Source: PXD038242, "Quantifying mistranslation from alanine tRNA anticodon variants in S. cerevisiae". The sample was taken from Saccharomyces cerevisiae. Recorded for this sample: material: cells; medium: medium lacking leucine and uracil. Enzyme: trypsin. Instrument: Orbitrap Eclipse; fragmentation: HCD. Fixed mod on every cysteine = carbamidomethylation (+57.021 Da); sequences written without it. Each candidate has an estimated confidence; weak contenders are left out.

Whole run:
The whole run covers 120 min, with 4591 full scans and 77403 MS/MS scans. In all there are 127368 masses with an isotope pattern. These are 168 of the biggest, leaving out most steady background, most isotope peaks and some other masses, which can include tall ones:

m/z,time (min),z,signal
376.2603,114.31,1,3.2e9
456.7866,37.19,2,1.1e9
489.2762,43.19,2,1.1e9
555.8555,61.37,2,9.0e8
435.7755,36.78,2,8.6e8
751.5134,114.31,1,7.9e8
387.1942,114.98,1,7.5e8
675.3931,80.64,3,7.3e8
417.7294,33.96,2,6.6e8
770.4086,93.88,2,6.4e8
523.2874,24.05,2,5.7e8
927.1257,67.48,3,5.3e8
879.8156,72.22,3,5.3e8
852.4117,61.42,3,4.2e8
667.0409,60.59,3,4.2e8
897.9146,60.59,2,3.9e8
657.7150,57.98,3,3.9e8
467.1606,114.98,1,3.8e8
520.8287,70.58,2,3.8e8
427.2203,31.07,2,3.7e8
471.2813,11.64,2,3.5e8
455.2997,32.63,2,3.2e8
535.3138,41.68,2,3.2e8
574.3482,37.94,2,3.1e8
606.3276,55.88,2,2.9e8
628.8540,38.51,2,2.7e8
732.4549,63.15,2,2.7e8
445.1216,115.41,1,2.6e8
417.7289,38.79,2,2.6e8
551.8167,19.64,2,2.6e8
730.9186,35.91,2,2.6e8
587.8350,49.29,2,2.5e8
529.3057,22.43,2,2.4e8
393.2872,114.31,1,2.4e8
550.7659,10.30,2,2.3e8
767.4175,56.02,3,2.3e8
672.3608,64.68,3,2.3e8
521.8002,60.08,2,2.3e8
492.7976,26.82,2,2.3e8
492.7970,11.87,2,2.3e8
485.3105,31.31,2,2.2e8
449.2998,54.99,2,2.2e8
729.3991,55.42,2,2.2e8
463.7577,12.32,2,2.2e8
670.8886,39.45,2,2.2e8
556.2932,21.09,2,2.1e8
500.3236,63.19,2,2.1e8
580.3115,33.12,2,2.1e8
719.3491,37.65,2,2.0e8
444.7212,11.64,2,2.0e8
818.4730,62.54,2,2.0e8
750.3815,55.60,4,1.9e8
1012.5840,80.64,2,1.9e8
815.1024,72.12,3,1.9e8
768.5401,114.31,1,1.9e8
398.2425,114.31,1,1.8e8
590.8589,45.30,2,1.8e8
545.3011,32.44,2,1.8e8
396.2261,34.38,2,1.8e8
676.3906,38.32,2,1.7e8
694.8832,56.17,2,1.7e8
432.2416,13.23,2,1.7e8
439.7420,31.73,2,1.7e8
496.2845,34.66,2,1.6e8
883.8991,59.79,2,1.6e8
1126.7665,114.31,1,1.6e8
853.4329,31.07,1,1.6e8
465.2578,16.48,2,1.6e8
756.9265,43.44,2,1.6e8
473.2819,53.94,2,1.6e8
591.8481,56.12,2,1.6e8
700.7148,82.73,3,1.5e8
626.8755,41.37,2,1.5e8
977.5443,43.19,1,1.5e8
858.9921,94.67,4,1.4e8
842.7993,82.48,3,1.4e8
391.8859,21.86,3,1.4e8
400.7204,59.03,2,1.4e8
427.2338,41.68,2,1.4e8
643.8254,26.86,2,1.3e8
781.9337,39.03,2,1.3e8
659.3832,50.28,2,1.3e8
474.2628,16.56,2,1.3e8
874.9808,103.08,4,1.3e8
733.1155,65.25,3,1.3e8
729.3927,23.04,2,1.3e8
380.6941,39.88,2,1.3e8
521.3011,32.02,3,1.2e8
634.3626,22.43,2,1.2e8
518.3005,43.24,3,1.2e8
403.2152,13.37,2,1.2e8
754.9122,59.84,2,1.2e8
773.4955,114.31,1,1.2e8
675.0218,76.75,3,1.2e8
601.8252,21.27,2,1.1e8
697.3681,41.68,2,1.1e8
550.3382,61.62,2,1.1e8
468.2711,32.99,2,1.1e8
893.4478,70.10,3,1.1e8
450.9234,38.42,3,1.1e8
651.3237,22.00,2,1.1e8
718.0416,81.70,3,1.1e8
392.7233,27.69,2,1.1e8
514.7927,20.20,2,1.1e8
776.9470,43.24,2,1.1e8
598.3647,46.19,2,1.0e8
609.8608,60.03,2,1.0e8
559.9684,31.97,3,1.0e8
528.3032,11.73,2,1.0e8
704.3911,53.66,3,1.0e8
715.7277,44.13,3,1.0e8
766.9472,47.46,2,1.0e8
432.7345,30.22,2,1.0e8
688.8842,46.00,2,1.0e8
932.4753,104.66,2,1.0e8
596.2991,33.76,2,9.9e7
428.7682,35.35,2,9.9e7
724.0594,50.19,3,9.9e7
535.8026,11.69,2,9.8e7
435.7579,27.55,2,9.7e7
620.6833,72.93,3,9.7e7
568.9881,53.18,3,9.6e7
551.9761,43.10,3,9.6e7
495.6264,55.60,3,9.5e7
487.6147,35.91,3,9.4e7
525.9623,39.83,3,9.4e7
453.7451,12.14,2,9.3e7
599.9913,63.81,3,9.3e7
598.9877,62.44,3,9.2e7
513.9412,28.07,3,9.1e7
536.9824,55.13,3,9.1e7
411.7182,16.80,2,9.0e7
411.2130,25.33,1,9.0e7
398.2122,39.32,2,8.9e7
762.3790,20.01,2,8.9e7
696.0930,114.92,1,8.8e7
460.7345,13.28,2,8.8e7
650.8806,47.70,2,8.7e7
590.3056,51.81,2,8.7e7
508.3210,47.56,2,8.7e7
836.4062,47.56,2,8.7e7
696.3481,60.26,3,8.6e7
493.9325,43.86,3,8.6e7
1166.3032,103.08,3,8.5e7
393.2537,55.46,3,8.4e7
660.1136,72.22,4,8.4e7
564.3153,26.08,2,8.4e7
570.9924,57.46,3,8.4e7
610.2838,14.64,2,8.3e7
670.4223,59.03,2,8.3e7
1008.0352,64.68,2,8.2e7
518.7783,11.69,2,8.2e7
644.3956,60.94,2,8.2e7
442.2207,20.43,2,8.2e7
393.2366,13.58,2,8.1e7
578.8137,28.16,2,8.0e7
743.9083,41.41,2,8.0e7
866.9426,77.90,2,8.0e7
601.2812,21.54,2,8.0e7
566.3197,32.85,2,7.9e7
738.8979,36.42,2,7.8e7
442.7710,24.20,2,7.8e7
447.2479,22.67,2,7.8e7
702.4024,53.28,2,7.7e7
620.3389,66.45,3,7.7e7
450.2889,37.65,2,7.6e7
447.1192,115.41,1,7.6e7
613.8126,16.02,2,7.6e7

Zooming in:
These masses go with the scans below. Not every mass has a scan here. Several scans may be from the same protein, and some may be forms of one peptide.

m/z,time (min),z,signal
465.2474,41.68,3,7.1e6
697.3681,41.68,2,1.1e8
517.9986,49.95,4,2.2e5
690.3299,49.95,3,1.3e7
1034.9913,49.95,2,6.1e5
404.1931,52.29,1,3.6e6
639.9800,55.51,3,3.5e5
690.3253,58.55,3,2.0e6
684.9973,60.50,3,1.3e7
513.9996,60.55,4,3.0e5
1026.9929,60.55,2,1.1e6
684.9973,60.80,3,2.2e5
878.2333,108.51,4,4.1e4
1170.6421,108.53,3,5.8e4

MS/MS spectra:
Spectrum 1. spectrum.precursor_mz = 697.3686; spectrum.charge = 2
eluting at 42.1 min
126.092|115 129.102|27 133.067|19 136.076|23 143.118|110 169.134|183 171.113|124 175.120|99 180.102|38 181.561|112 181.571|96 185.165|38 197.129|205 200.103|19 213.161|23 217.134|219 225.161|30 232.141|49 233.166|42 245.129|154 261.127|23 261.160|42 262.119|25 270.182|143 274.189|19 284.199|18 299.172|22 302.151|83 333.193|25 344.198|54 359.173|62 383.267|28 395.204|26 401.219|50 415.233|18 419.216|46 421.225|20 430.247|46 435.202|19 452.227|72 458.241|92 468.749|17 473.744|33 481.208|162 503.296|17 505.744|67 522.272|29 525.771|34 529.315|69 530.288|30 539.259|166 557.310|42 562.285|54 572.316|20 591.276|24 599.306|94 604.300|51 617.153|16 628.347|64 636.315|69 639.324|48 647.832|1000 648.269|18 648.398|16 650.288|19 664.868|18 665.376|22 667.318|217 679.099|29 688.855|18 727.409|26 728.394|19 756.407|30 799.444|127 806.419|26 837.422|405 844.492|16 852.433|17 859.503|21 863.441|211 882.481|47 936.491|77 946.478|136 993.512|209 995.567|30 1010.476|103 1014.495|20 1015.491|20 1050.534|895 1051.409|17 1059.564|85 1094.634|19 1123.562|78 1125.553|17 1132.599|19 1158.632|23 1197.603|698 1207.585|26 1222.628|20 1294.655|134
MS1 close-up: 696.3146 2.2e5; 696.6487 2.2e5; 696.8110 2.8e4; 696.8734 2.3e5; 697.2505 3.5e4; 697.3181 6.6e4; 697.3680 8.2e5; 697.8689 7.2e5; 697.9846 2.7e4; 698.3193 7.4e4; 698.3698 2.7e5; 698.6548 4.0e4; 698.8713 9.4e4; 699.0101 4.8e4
Plausible peptides:
#1 VPFGGVK(+42.01)QSGYGR: 99%
Interpreted peaks: 175.120 -> y1, 232.141 -> y2, 395.204 -> y3, 452.227 -> y4, 539.259 -> y5, 667.318 -> y6, 837.422 -> y7, 419.216 -> y7^2+, 936.491 -> y8, 468.749 -> y8^2+, 993.512 -> y9, 1050.534 -> y10, 525.771 -> y10^2+, 1197.603 -> y11, 599.306 -> y11^2+, 1294.655 -> y12, 647.832 -> y12^2+, 197.129 -> b2, 344.198 -> b3, 401.219 -> b4, 458.241 -> b5, 557.310 -> b6, 727.409 -> b7, 435.202 -> y4-NH3, 650.288 -> y6-NH3, 639.324 -> y12-NH3^2+, 169.134 -> a2, 430.247 -> a5, 529.315 -> a6, 688.855 -> precursor-NH3^2+, 217.134 -> internal-PF-CO, 245.129 -> internal-PF, 262.119 -> internal-FGG, 270.182 -> internal-VK(+42.01), 299.172 -> internal-K(+42.01)Q, 302.151 -> internal-PFG, 359.173 -> internal-PFGG, 628.347 -> internal-PFGGVK(+42.01), 126.092 -> immonium K(ac)-NH3, 136.076 -> immonium Y, 143.118 -> immonium K(ac)

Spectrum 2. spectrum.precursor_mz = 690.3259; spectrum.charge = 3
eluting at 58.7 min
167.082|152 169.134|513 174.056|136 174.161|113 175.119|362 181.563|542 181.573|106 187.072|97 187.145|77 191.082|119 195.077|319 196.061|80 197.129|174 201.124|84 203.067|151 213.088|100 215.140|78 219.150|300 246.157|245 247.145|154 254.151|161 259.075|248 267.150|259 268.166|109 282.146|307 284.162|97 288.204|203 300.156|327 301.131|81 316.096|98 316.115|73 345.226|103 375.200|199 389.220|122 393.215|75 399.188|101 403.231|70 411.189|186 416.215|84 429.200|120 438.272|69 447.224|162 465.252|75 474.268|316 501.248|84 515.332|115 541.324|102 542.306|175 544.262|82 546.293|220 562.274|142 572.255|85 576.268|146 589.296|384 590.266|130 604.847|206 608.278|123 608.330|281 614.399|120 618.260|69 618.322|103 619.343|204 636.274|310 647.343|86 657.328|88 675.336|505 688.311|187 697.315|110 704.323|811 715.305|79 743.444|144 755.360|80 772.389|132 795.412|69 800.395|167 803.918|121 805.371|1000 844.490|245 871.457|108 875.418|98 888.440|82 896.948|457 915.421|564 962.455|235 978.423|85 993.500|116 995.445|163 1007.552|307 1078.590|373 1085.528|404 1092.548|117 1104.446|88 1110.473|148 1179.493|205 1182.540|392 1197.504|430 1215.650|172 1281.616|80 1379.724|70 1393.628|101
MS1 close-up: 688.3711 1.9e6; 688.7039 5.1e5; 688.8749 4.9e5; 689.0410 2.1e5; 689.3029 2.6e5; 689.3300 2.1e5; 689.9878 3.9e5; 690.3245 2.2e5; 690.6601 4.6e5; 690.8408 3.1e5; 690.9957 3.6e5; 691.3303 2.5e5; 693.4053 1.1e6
Plausible peptides:
#1 EM(+15.99)GEEVYHAYTEVK(+42.01)AVR: 99%
Interpreted peaks: 175.119 -> y1, 345.226 -> y3, 515.332 -> y4, 614.399 -> y5, 743.444 -> y6, 844.490 -> y7, 1007.552 -> y8, 1078.590 -> y9, 1215.650 -> y10, 608.330 -> y10^2+, 803.918 -> y13^2+, 896.948 -> y15^2+, 888.440 -> y15-NH3^2+, 213.088 -> b2-CH4SO, 259.075 -> b2-H2O, 316.096 -> b3-H2O

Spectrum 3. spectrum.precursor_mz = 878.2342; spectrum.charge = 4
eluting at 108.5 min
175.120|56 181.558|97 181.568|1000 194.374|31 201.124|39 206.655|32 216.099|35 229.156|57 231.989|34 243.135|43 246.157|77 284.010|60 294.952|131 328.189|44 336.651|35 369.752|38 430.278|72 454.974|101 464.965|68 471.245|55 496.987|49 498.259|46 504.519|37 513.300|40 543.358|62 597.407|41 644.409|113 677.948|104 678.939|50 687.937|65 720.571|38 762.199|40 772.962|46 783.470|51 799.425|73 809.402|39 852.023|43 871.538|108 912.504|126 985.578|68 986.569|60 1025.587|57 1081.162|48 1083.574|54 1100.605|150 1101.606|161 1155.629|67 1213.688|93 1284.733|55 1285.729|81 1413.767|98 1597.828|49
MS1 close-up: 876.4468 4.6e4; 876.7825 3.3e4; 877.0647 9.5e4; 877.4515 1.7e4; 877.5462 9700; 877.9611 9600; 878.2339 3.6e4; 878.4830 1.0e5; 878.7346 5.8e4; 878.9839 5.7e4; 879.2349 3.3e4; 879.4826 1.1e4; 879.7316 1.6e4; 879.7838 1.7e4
Plausible peptides:
#1 LLSK(+42.01)LADELESQIDLVSSIEALDNGK(+42.01)TLALAR: 65%
#2 (+42.01)-LLSKLADELESQIDLVSSIEALDNGK(+42.01)TLALAR: 5%
#3 other: 30%
The doubt is over which residue is modified.
Interpreted peaks (first sequence): 175.120 -> y1, 246.157 -> y2, 430.278 -> y4, 543.358 -> y5, 644.409 -> y6, 871.538 -> y8, 985.578 -> y9, 1100.605 -> y10, 1213.688 -> y11, 1284.733 -> y12, 1413.767 -> y13, 597.407 -> b5, 783.470 -> b7, 912.504 -> b8, 1025.587 -> b9, 513.300 -> b9^2+, 1597.828 -> b14, 799.425 -> b14^2+, 1083.574 -> y10-NH3, 328.189 -> internal-DLV, 1101.606 -> y10 M+1, 1285.729 -> y12 M+1

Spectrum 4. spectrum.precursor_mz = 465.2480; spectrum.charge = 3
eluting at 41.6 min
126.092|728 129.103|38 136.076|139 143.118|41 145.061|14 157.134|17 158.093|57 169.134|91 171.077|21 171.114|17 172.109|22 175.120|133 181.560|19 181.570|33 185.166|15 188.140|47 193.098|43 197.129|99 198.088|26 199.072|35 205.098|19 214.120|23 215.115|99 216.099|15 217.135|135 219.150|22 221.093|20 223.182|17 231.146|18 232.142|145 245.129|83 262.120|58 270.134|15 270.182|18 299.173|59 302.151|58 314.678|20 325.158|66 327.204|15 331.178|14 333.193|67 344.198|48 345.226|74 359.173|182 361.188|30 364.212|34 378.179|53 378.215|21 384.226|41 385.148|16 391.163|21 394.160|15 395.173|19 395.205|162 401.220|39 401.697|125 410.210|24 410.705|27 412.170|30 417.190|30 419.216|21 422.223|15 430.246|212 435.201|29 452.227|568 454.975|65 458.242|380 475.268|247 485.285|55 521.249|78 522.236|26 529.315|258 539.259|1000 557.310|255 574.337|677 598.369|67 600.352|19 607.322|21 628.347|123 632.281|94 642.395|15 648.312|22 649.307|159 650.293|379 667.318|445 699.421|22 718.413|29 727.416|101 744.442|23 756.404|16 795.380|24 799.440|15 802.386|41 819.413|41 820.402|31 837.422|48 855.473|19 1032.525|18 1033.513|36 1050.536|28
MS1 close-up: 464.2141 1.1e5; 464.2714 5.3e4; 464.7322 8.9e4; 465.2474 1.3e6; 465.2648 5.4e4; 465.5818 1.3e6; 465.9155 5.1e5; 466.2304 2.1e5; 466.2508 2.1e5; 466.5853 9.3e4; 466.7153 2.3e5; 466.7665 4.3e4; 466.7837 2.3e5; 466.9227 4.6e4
The same neutral mass as scan 1, in a different charge state and at about the same time. Shared peaks include that scan's y2, y3, y4, y5, y6, y7, y7^2+ and y10.
Plausible peptides:
#1 VPFGGVK(+42.01)QSGYGR: 99%
Interpreted peaks: 175.120 -> y1, 232.142 -> y2, 395.205 -> y3, 452.227 -> y4, 539.259 -> y5, 270.134 -> y5^2+, 667.318 -> y6, 837.422 -> y7, 419.216 -> y7^2+, 1050.536 -> y10, 197.129 -> b2, 344.198 -> b3, 401.220 -> b4, 458.242 -> b5, 557.310 -> b6, 727.416 -> b7, 364.212 -> b7^2+, 855.473 -> b8, 158.093 -> y1-NH3, 215.115 -> y2-NH3, 378.179 -> y3-NH3, 435.201 -> y4-NH3, 521.249 -> y5-H2O, 522.236 -> y5-NH3, 649.307 -> y6-H2O, 650.293 -> y6-NH3, 325.158 -> y6-H2O^2+, 819.413 -> y7-H2O, 820.402 -> y7-NH3, 410.210 -> y7-H2O^2+, 410.705 -> y7-NH3^2+, 1032.525 -> y10-H2O, 1033.513 -> y10-NH3, 169.134 -> a2, 430.246 -> a5, 529.315 -> a6, 699.421 -> a7, 145.061 -> internal-SG, 193.098 -> internal-GY-CO, 198.088 -> internal-QS-H2O, 205.098 -> internal-FG, 214.120 -> internal-GGV, 216.099 -> internal-QS, 217.135 -> internal-PF-CO, 221.093 -> internal-GY, 245.129 -> internal-PF, 262.120 -> internal-FGG, 270.182 -> internal-VK(+42.01), 299.173 -> internal-K(+42.01)Q, 302.151 -> internal-PFG, 327.204 -> internal-GVK(+42.01), 359.173 -> internal-PFGG, 361.188 -> internal-FGGV, 384.226 -> internal-GGVK(+42.01), 628.347 -> internal-PFGGVK(+42.01), 126.092 -> immonium K(ac)-NH3, 136.076 -> immonium Y, 143.118 -> immonium K(ac)

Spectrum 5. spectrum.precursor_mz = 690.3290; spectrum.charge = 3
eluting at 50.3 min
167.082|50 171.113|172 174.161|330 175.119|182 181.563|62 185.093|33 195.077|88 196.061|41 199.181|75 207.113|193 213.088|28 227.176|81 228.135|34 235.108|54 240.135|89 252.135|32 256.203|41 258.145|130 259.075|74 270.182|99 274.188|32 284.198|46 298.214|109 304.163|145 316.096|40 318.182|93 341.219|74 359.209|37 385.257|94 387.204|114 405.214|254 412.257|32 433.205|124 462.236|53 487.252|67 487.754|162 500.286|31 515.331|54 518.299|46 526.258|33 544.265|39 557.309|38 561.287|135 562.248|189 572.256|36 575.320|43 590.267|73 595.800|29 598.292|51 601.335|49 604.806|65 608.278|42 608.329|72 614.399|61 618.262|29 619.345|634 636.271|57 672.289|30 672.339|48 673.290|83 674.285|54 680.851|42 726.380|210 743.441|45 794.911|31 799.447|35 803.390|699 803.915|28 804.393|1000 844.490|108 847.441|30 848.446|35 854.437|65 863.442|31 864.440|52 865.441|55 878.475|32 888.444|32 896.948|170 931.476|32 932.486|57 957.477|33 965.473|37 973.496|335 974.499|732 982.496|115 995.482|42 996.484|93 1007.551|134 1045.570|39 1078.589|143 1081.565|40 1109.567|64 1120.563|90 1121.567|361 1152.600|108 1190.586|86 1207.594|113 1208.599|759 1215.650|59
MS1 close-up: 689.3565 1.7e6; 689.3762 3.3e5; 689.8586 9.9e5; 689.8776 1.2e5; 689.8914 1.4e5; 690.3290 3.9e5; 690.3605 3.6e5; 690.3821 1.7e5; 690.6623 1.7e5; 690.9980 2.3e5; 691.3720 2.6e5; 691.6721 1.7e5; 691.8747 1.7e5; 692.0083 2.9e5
Same precursor as scan 2, but 8 min earlier. The peaks in common include scan 2's y6, y7, y8, y9, y10, y10^2+, y13^2+ and y15^2+.
Plausible peptides:
#1 EM(+15.99)GEEVYHAYTEVK(+42.01)AVR: 90%
Interpreted peaks: 175.119 -> y1, 274.188 -> y2, 515.331 -> y4, 614.399 -> y5, 743.441 -> y6, 844.490 -> y7, 1007.551 -> y8, 1078.589 -> y9, 1215.650 -> y10, 608.329 -> y10^2+, 803.915 -> y13^2+, 896.948 -> y15^2+, 680.851 -> y11-H2O^2+, 794.911 -> y13-H2O^2+, 213.088 -> b2-CH4SO, 259.075 -> b2-H2O, 316.096 -> b3-H2O

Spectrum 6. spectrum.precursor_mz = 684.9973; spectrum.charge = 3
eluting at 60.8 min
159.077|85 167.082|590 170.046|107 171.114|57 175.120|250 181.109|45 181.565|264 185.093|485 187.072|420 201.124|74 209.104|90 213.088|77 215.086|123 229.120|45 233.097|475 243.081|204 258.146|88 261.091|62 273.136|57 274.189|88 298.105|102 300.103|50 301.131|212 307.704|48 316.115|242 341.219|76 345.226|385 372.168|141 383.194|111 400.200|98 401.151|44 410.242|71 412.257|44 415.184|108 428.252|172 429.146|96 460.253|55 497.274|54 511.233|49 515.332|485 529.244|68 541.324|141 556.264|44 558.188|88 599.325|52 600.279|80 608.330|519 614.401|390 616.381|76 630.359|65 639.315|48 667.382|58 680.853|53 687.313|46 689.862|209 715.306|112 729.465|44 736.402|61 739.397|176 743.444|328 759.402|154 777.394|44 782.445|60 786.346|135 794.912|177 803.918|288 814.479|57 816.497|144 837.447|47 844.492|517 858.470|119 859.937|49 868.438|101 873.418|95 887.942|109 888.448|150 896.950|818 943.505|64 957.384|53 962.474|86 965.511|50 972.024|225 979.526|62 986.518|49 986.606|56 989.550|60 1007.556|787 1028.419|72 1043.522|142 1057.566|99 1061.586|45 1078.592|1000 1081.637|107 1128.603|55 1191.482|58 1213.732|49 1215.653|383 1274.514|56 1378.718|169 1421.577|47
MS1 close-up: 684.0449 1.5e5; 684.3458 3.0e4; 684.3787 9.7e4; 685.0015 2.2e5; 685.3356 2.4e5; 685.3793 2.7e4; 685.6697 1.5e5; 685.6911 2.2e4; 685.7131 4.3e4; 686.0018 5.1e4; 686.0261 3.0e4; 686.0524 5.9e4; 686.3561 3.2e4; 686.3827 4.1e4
Compared with scan 2, this peptide measures about 15.99 Da lighter. Recurring here: scan 2's y6, y7, y8, y9, y10, y10^2+, y13^2+ and y15^2+.
Plausible peptides:
#1 EMGEEVYHAYTEVK(+42.01)AVR: 99%
Interpreted peaks: 175.120 -> y1, 274.189 -> y2, 345.226 -> y3, 515.332 -> y4, 614.401 -> y5, 307.704 -> y5^2+, 743.444 -> y6, 844.492 -> y7, 1007.556 -> y8, 1078.592 -> y9, 1215.653 -> y10, 608.330 -> y10^2+, 1378.718 -> y11, 689.862 -> y11^2+, 739.397 -> y12^2+, 803.918 -> y13^2+, 868.438 -> y14^2+, 896.950 -> y15^2+, 962.474 -> y16^2+, 261.091 -> b2, 989.550 -> y8-H2O, 599.325 -> y10-H2O^2+, 680.853 -> y11-H2O^2+, 794.912 -> y13-H2O^2+, 887.942 -> y15-H2O^2+, 243.081 -> b2-H2O, 300.103 -> b3-H2O, 429.146 -> b4-H2O, 558.188 -> b5-H2O, 957.384 -> b8-H2O, 1028.419 -> b9-H2O, 1191.482 -> b10-H2O, 1421.577 -> b12-H2O, 233.097 -> a2, 159.077 -> internal-GE-CO, 171.114 -> internal-AV, 181.109 -> internal-HA-CO, 187.072 -> internal-GE, 201.124 -> internal-EV-CO, 209.104 -> internal-HA, 229.120 -> internal-EV, 273.136 -> internal-YH-CO, 298.105 -> internal-GEE-H2O, 301.131 -> internal-YH, 316.115 -> internal-GEE, 341.219 -> internal-VK(+42.01)A, 372.168 -> internal-YHA, 400.200 -> internal-VYH, 415.184 -> internal-GEEV, 529.244 -> internal-EVYH, 888.448 -> y15-H2O^2+ M+1

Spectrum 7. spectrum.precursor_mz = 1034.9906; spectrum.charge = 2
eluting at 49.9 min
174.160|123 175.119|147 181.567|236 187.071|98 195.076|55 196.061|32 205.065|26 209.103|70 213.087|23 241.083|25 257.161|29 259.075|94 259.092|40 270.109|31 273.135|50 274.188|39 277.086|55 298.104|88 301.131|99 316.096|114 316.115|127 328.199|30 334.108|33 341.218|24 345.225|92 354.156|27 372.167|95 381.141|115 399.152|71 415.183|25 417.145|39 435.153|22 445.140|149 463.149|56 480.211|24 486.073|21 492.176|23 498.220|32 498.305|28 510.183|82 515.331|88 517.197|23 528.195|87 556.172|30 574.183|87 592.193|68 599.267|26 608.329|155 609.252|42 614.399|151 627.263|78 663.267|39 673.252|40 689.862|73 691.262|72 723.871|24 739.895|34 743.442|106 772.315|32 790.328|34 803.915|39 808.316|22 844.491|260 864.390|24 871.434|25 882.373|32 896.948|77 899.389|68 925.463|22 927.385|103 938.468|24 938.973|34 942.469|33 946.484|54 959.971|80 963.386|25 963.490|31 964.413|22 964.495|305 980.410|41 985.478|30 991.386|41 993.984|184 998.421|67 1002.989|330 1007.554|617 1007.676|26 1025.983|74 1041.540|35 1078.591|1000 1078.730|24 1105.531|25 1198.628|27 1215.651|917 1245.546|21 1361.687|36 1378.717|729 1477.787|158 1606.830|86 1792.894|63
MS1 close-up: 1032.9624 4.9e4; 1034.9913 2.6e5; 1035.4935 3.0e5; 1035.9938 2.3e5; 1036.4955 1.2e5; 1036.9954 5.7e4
The same neutral mass as scan 5, in a different charge state and at about the same time. The peaks in common include scan 5's y6, y7, y8, y9, y10, y10^2+, y13^2+ and y15^2+.
Plausible peptides:
#1 EM(+15.99)GEEVYHAYTEVK(+42.01)AVR: 99%
Interpreted peaks: 175.119 -> y1, 274.188 -> y2, 345.225 -> y3, 515.331 -> y4, 614.399 -> y5, 743.442 -> y6, 844.491 -> y7, 1007.554 -> y8, 1078.591 -> y9, 1215.651 -> y10, 608.329 -> y10^2+, 1378.717 -> y11, 689.862 -> y11^2+, 1477.787 -> y12, 1606.830 -> y13, 803.915 -> y13^2+, 1792.894 -> y15, 896.948 -> y15^2+, 277.086 -> b2, 334.108 -> b3, 463.149 -> b4, 592.193 -> b5, 691.262 -> b6, 991.386 -> b8, 257.161 -> y2-NH3, 328.199 -> y3-NH3, 498.305 -> y4-NH3, 1198.628 -> y10-NH3, 1361.687 -> y11-NH3, 213.087 -> b2-CH4SO, 259.075 -> b2-H2O, 270.109 -> b3-CH4SO, 316.096 -> b3-H2O, 399.152 -> b4-CH4SO, 445.140 -> b4-H2O, 528.195 -> b5-CH4SO, 574.183 -> b5-H2O, 627.263 -> b6-CH4SO, 673.252 -> b6-H2O, 790.328 -> b7-CH4SO, 927.385 -> b8-CH4SO, 998.421 -> b9-CH4SO, 435.153 -> a4, 663.267 -> a6, 963.386 -> a8, 1002.989 -> precursor-CH4SO^2+, 1025.983 -> precursor-H2O^2+, 187.071 -> internal-GE, 205.065 -> internal-M(+15.99)G, 209.103 -> internal-HA, 241.083 -> internal-EE-H2O, 259.092 -> internal-EE, 273.135 -> internal-YH-CO, 298.104 -> internal-GEE-H2O, 301.131 -> internal-YH, 316.115 -> internal-GEE, 341.218 -> internal-VK(+42.01)A, 372.167 -> internal-YHA, 415.183 -> internal-GEEV

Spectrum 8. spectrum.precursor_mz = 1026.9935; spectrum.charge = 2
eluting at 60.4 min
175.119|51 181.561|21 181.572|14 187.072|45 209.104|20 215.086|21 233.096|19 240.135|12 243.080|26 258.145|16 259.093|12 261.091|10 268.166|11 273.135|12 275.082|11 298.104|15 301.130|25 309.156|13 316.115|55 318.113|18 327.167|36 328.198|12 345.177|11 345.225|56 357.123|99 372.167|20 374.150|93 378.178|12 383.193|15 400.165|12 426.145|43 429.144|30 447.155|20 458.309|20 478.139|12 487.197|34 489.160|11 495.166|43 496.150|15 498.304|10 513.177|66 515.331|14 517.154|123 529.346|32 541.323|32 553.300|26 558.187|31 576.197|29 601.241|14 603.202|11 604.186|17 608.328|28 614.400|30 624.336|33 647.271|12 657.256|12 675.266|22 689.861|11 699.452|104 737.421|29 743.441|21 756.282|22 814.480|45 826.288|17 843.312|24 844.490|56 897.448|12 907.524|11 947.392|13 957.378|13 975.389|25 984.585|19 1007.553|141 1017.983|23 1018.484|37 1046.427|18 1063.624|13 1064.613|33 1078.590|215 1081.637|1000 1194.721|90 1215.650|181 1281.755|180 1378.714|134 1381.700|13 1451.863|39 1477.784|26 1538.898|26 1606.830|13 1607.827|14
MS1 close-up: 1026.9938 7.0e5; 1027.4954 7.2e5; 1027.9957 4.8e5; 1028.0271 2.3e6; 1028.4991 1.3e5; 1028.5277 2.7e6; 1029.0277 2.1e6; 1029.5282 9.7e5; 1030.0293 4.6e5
Same neutral mass as scan 6, in a different charge state and at about the same time. Shared peaks include that scan's y6, y7, y8, y9, y10, y10^2+, y11 and y11^2+.
Plausible peptides:
#1 EMGEEVYHAYTEVK(+42.01)AVR: 99%
Interpreted peaks: 175.119 -> y1, 345.225 -> y3, 515.331 -> y4, 614.400 -> y5, 743.441 -> y6, 844.490 -> y7, 1007.553 -> y8, 1078.590 -> y9, 1215.650 -> y10, 608.328 -> y10^2+, 1378.714 -> y11, 689.861 -> y11^2+, 1477.784 -> y12, 1606.830 -> y13, 261.091 -> b2, 318.113 -> b3, 447.155 -> b4, 576.197 -> b5, 675.266 -> b6, 975.389 -> b8, 1046.427 -> b9, 328.198 -> y3-NH3, 498.304 -> y4-NH3, 243.080 -> b2-H2O, 429.144 -> b4-H2O, 558.187 -> b5-H2O, 657.256 -> b6-H2O, 957.378 -> b8-H2O, 233.096 -> a2, 647.271 -> a6, 947.392 -> a8, 1017.983 -> precursor-H2O^2+, 1018.484 -> precursor-NH3^2+, 298.104 -> internal-GEE-H2O, 316.115 -> internal-GEE, 372.167 -> internal-YHA, 1607.827 -> y13 M+1

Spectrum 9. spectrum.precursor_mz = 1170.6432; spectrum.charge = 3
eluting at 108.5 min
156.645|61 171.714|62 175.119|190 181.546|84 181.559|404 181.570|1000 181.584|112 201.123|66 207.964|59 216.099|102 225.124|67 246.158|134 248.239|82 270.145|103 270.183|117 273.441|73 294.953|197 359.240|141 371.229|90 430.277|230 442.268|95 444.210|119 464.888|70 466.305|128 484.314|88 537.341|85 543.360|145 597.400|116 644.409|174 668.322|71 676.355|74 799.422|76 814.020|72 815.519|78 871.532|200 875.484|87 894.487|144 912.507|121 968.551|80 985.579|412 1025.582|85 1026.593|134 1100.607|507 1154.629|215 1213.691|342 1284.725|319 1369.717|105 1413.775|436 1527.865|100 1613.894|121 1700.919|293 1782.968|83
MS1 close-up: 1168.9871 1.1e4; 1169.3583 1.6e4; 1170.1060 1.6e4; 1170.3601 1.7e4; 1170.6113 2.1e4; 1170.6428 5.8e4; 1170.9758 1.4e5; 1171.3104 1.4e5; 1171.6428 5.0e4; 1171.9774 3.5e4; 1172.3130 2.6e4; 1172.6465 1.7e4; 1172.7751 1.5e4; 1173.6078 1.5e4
Plausible peptides:
#1 LLSK(+42.01)LADELESQIDLVSSIEALDNGK(+42.01)TLALAR: 90%
Interpreted peaks: 175.119 -> y1, 246.158 -> y2, 359.240 -> y3, 430.277 -> y4, 543.360 -> y5, 644.409 -> y6, 871.532 -> y8, 985.579 -> y9, 1100.607 -> y10, 1213.691 -> y11, 1284.725 -> y12, 1413.775 -> y13, 1613.894 -> y15, 1700.919 -> y16, 484.314 -> b4, 597.400 -> b5, 912.507 -> b8, 1025.582 -> b9, 1154.629 -> b10, 1369.717 -> b12, 799.422 -> b14^2+, 968.551 -> y9-NH3, 1782.968 -> y17-NH3, 466.305 -> b4-H2O, 894.487 -> b8-H2O, 676.355 -> b12-H2O^2+, 201.123 -> internal-LS, 216.099 -> internal-SQ, 371.229 -> internal-LSK(+42.01), 442.268 -> internal-SK(+42.01)LA, 444.210 -> internal-SQID

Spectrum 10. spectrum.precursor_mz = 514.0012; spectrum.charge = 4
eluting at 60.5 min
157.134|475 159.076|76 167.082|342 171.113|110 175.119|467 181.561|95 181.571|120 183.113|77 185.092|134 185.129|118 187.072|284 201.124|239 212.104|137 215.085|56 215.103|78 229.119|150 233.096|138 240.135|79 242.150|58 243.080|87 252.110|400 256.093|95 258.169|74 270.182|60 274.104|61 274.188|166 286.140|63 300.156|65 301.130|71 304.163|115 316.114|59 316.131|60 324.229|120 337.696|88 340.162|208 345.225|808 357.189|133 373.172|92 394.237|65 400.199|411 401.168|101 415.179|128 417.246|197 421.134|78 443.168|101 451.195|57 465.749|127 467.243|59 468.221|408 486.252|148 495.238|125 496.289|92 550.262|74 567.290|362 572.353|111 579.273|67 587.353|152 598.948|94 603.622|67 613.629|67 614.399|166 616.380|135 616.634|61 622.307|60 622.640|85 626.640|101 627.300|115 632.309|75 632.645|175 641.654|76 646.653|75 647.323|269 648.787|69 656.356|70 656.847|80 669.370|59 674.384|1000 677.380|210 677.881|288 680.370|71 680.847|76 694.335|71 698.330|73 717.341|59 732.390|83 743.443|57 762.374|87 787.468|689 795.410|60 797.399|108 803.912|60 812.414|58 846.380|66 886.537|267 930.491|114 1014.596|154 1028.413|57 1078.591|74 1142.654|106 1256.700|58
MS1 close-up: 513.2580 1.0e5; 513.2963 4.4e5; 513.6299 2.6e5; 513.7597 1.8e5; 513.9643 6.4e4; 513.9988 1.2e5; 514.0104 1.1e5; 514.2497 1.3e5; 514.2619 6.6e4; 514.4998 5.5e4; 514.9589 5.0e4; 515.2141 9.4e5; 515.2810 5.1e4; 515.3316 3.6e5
Same neutral mass as scan 8, in a different charge state and at about the same time. Shared peaks include that scan's y1, y3, y5, y6 and y9.
Plausible peptides:
#1 EMGEEVYHAYTEVK(+42.01)AVR: 99%
Interpreted peaks: 175.119 -> y1, 274.188 -> y2, 345.225 -> y3, 258.169 -> y4^2+, 614.399 -> y5, 743.443 -> y6, 1078.591 -> y9, 803.912 -> y13^2+, 795.410 -> y13-NH3^2+, 243.080 -> b2-H2O, 1028.413 -> b9-H2O, 233.096 -> a2

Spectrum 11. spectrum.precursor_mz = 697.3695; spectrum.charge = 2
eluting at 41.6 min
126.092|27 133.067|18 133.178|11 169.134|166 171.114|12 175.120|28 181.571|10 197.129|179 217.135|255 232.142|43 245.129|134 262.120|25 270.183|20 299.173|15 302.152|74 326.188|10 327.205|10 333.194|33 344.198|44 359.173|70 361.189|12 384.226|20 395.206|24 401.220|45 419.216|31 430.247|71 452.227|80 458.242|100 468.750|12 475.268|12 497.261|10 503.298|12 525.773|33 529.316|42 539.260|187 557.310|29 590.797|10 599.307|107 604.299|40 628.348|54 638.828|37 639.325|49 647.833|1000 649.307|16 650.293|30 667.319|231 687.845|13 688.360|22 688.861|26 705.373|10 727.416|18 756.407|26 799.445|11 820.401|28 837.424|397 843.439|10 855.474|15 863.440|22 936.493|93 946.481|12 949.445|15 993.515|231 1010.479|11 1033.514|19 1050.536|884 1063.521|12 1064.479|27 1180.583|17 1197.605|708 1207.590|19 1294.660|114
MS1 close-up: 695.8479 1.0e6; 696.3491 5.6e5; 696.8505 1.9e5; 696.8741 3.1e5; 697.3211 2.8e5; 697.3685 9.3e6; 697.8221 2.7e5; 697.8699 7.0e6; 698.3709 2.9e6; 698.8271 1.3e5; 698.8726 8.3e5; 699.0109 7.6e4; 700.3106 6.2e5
The same precursor as scan 1. Recurring here: that scan's y8^2+, y9, y10, y10^2+, y11, y11^2+, y12 and y12^2+.
Plausible peptides:
#1 VPFGGVK(+42.01)QSGYGR: 99%
Interpreted peaks: 175.120 -> y1, 232.142 -> y2, 395.206 -> y3, 452.227 -> y4, 539.260 -> y5, 667.319 -> y6, 837.424 -> y7, 419.216 -> y7^2+, 936.493 -> y8, 468.750 -> y8^2+, 993.515 -> y9, 497.261 -> y9^2+, 1050.536 -> y10, 525.773 -> y10^2+, 1197.605 -> y11, 599.307 -> y11^2+, 1294.660 -> y12, 647.833 -> y12^2+, 197.129 -> b2, 344.198 -> b3, 401.220 -> b4, 458.242 -> b5, 557.310 -> b6, 727.416 -> b7, 855.474 -> b8, 649.307 -> y6-H2O, 650.293 -> y6-NH3, 820.401 -> y7-NH3, 1033.514 -> y10-NH3, 1180.583 -> y11-NH3, 590.797 -> y11-NH3^2+, 638.828 -> y12-H2O^2+, 639.325 -> y12-NH3^2+, 326.188 -> b3-H2O, 169.134 -> a2, 430.247 -> a5, 529.316 -> a6, 688.360 -> precursor-H2O^2+, 688.861 -> precursor-NH3^2+, 217.135 -> internal-PF-CO, 245.129 -> internal-PF, 262.120 -> internal-FGG, 270.183 -> internal-VK(+42.01), 299.173 -> internal-K(+42.01)Q, 302.152 -> internal-PFG, 327.205 -> internal-GVK(+42.01), 359.173 -> internal-PFGG, 361.189 -> internal-FGGV, 384.226 -> internal-GGVK(+42.01), 628.348 -> internal-PFGGVK(+42.01), 126.092 -> immonium K(ac)-NH3
Further peaks fit a co-eluting peptide: DTLDEDAMQVTR, 2+, precursor 697.32. Ions: 503.298 -> y4, 705.373 -> y6, 949.445 -> y8, 1064.479 -> y9

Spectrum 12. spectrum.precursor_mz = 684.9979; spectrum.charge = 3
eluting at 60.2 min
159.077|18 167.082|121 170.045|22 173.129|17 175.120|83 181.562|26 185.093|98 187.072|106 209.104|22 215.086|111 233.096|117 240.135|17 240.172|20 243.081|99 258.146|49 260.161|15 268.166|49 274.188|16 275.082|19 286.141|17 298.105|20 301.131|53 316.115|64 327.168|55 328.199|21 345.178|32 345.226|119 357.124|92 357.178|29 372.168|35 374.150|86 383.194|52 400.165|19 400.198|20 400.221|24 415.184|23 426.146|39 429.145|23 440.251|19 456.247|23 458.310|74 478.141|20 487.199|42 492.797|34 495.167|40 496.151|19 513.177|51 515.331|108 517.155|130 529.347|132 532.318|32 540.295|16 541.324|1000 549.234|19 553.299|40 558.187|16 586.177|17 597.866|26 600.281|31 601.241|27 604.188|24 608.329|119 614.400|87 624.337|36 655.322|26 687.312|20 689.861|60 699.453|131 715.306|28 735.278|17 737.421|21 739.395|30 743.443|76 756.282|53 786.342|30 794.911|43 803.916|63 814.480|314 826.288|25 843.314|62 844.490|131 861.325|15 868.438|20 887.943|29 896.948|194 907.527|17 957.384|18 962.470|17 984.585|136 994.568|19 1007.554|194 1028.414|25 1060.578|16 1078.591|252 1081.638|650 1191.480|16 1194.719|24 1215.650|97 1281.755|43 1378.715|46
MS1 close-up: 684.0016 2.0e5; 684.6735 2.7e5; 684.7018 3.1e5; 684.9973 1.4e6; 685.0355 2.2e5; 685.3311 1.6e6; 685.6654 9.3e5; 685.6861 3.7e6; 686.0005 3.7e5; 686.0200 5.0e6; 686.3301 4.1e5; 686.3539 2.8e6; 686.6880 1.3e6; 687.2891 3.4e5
The same neutral mass as scan 8, at another charge and at about the same time. The peaks in common include scan 8's y6, y7, y8, y9, y10, y10^2+, y11 and y11^2+.
Plausible peptides:
#1 EMGEEVYHAYTEVK(+42.01)AVR: 99%
Interpreted peaks: 175.120 -> y1, 274.188 -> y2, 345.226 -> y3, 515.331 -> y4, 614.400 -> y5, 743.443 -> y6, 844.490 -> y7, 1007.554 -> y8, 1078.591 -> y9, 1215.650 -> y10, 608.329 -> y10^2+, 1378.715 -> y11, 689.861 -> y11^2+, 739.395 -> y12^2+, 803.916 -> y13^2+, 868.438 -> y14^2+, 896.948 -> y15^2+, 962.470 -> y16^2+, 328.199 -> y3-NH3, 1060.578 -> y9-H2O, 794.911 -> y13-H2O^2+, 887.943 -> y15-H2O^2+, 243.081 -> b2-H2O, 429.145 -> b4-H2O, 558.187 -> b5-H2O, 957.384 -> b8-H2O, 1028.414 -> b9-H2O, 1191.480 -> b10-H2O, 233.096 -> a2, 298.105 -> internal-GEE-H2O, 316.115 -> internal-GEE, 372.168 -> internal-YHA, 400.198 -> internal-VYH, 415.184 -> internal-GEEV

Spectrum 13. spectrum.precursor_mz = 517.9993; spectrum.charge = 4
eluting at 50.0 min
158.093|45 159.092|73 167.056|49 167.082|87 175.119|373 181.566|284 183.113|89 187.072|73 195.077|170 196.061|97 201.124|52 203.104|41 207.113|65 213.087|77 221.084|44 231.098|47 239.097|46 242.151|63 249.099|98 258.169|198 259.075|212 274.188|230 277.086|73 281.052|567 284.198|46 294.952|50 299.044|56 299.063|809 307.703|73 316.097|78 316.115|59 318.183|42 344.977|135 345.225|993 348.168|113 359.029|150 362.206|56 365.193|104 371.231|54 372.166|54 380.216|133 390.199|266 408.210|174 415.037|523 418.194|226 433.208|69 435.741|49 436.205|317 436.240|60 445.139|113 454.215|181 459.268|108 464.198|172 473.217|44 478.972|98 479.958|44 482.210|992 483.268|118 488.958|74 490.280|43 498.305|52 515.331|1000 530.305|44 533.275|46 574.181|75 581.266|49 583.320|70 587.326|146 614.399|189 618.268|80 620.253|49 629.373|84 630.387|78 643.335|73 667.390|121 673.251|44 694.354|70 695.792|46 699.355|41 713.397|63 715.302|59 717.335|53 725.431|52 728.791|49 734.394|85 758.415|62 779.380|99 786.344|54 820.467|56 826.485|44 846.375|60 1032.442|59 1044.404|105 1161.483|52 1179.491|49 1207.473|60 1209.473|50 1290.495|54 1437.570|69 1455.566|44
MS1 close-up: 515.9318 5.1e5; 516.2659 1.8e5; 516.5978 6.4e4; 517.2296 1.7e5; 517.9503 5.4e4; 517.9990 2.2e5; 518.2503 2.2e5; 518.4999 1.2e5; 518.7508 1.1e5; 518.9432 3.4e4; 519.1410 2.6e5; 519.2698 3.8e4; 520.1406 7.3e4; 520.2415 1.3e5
Same neutral mass as scan 7, in a different charge state and at about the same time. The peaks in common include that scan's b2, y1, y2, y3, y4 and y5.
Plausible peptides:
#1 EM(+15.99)GEEVYHAYTEVK(+42.01)AVR: 90%
Interpreted peaks: 175.119 -> y1, 274.188 -> y2, 345.225 -> y3, 515.331 -> y4, 258.169 -> y4^2+, 614.399 -> y5, 307.703 -> y5^2+, 277.086 -> b2, 1455.566 -> b12, 158.093 -> y1-NH3, 498.305 -> y4-NH3, 725.431 -> y6-H2O, 826.485 -> y7-H2O, 213.087 -> b2-CH4SO, 259.075 -> b2-H2O, 316.097 -> b3-H2O, 445.139 -> b4-H2O, 574.181 -> b5-H2O, 673.251 -> b6-H2O, 1044.404 -> b9-H2O, 1161.483 -> b10-CH4SO, 1207.473 -> b10-H2O, 1437.570 -> b12-H2O, 316.115 -> internal-GEE, 372.166 -> internal-YHA, 473.217 -> internal-HAYT
Further peaks fit a co-eluting peptide: HQVDTIVEGIGLNR, 3+, precursor 517.62. Ions: 365.193 -> b3, 459.268 -> y4, 581.266 -> b5, 629.373 -> y6, 694.354 -> b6, 758.415 -> y7

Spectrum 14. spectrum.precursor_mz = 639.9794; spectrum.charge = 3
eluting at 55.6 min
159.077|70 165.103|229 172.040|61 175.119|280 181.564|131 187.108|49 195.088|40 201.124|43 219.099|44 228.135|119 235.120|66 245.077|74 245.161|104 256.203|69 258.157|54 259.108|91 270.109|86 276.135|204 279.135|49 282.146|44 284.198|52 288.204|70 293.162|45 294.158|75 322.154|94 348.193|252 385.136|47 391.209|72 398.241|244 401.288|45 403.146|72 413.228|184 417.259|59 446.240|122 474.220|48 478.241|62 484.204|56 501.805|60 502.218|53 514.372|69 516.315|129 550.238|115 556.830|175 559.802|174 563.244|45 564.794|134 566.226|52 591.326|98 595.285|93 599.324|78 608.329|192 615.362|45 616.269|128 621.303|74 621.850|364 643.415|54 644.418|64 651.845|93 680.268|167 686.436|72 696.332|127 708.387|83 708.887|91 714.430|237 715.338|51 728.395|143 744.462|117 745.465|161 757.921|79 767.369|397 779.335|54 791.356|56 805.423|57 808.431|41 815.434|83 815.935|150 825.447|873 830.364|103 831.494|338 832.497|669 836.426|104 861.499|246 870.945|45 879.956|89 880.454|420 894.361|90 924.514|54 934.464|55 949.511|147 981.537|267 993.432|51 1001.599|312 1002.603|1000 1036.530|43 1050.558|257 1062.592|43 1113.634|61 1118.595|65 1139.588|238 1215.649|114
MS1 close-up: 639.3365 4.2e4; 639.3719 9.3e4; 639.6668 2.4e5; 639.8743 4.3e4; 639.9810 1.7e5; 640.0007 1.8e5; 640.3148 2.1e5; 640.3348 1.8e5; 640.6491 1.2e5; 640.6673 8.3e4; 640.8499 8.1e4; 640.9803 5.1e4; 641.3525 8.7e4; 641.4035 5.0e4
Plausible peptides:
#1 FIRPTVFYDVNEDM(+15.99)R: 90%
Interpreted peaks: 175.119 -> y1, 322.154 -> y2, 566.226 -> y4, 680.268 -> y5, 779.335 -> y6, 894.361 -> y7, 417.259 -> b3, 615.362 -> b5, 714.430 -> b6, 861.499 -> b7, 1139.588 -> b9, 258.157 -> y2-CH4SO, 616.269 -> y5-CH4SO, 715.338 -> y6-CH4SO, 830.364 -> y7-CH4SO, 993.432 -> y8-CH4SO, 686.436 -> a6

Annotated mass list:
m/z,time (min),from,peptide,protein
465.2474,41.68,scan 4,VPFGGVK(+42.01)QSGYGR,ALD6
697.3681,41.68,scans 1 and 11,VPFGGVK(+42.01)QSGYGR,ALD6
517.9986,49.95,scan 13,EM(+15.99)GEEVYHAYTEVK(+42.01)AVR,ALD6
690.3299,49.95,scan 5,EM(+15.99)GEEVYHAYTEVK(+42.01)AVR,ALD6
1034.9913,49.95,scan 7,EM(+15.99)GEEVYHAYTEVK(+42.01)AVR,ALD6
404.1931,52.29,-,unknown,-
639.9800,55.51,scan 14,FIRPTVFYDVNEDM(+15.99)R,ALD6
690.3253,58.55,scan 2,EM(+15.99)GEEVYHAYTEVK(+42.01)AVR,ALD6
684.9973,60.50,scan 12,EMGEEVYHAYTEVK(+42.01)AVR,ALD6
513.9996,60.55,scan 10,EMGEEVYHAYTEVK(+42.01)AVR,ALD6
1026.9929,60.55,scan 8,EMGEEVYHAYTEVK(+42.01)AVR,ALD6
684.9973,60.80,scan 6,EMGEEVYHAYTEVK(+42.01)AVR,ALD6
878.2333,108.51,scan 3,LLSK(+42.01)LADELESQIDLVSSIEALDNGK(+42.01)TLALAR (uncertain),"ALD6, if the peptide is right"
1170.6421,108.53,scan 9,LLSK(+42.01)LADELESQIDLVSSIEALDNGK(+42.01)TLALAR,ALD6

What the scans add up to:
- Scans 1, 2, 4, 5, 6, 7, 8, 9, 10, 11, 12, 13 and 14: 4 peptides of Magnesium-activated aldehyde dehydrogenase, cytosolic (ALD6, P54115). These scans cover residues 92-123, 385-399 and 468-497 of its 500 residues. Scan 3 may belong here too.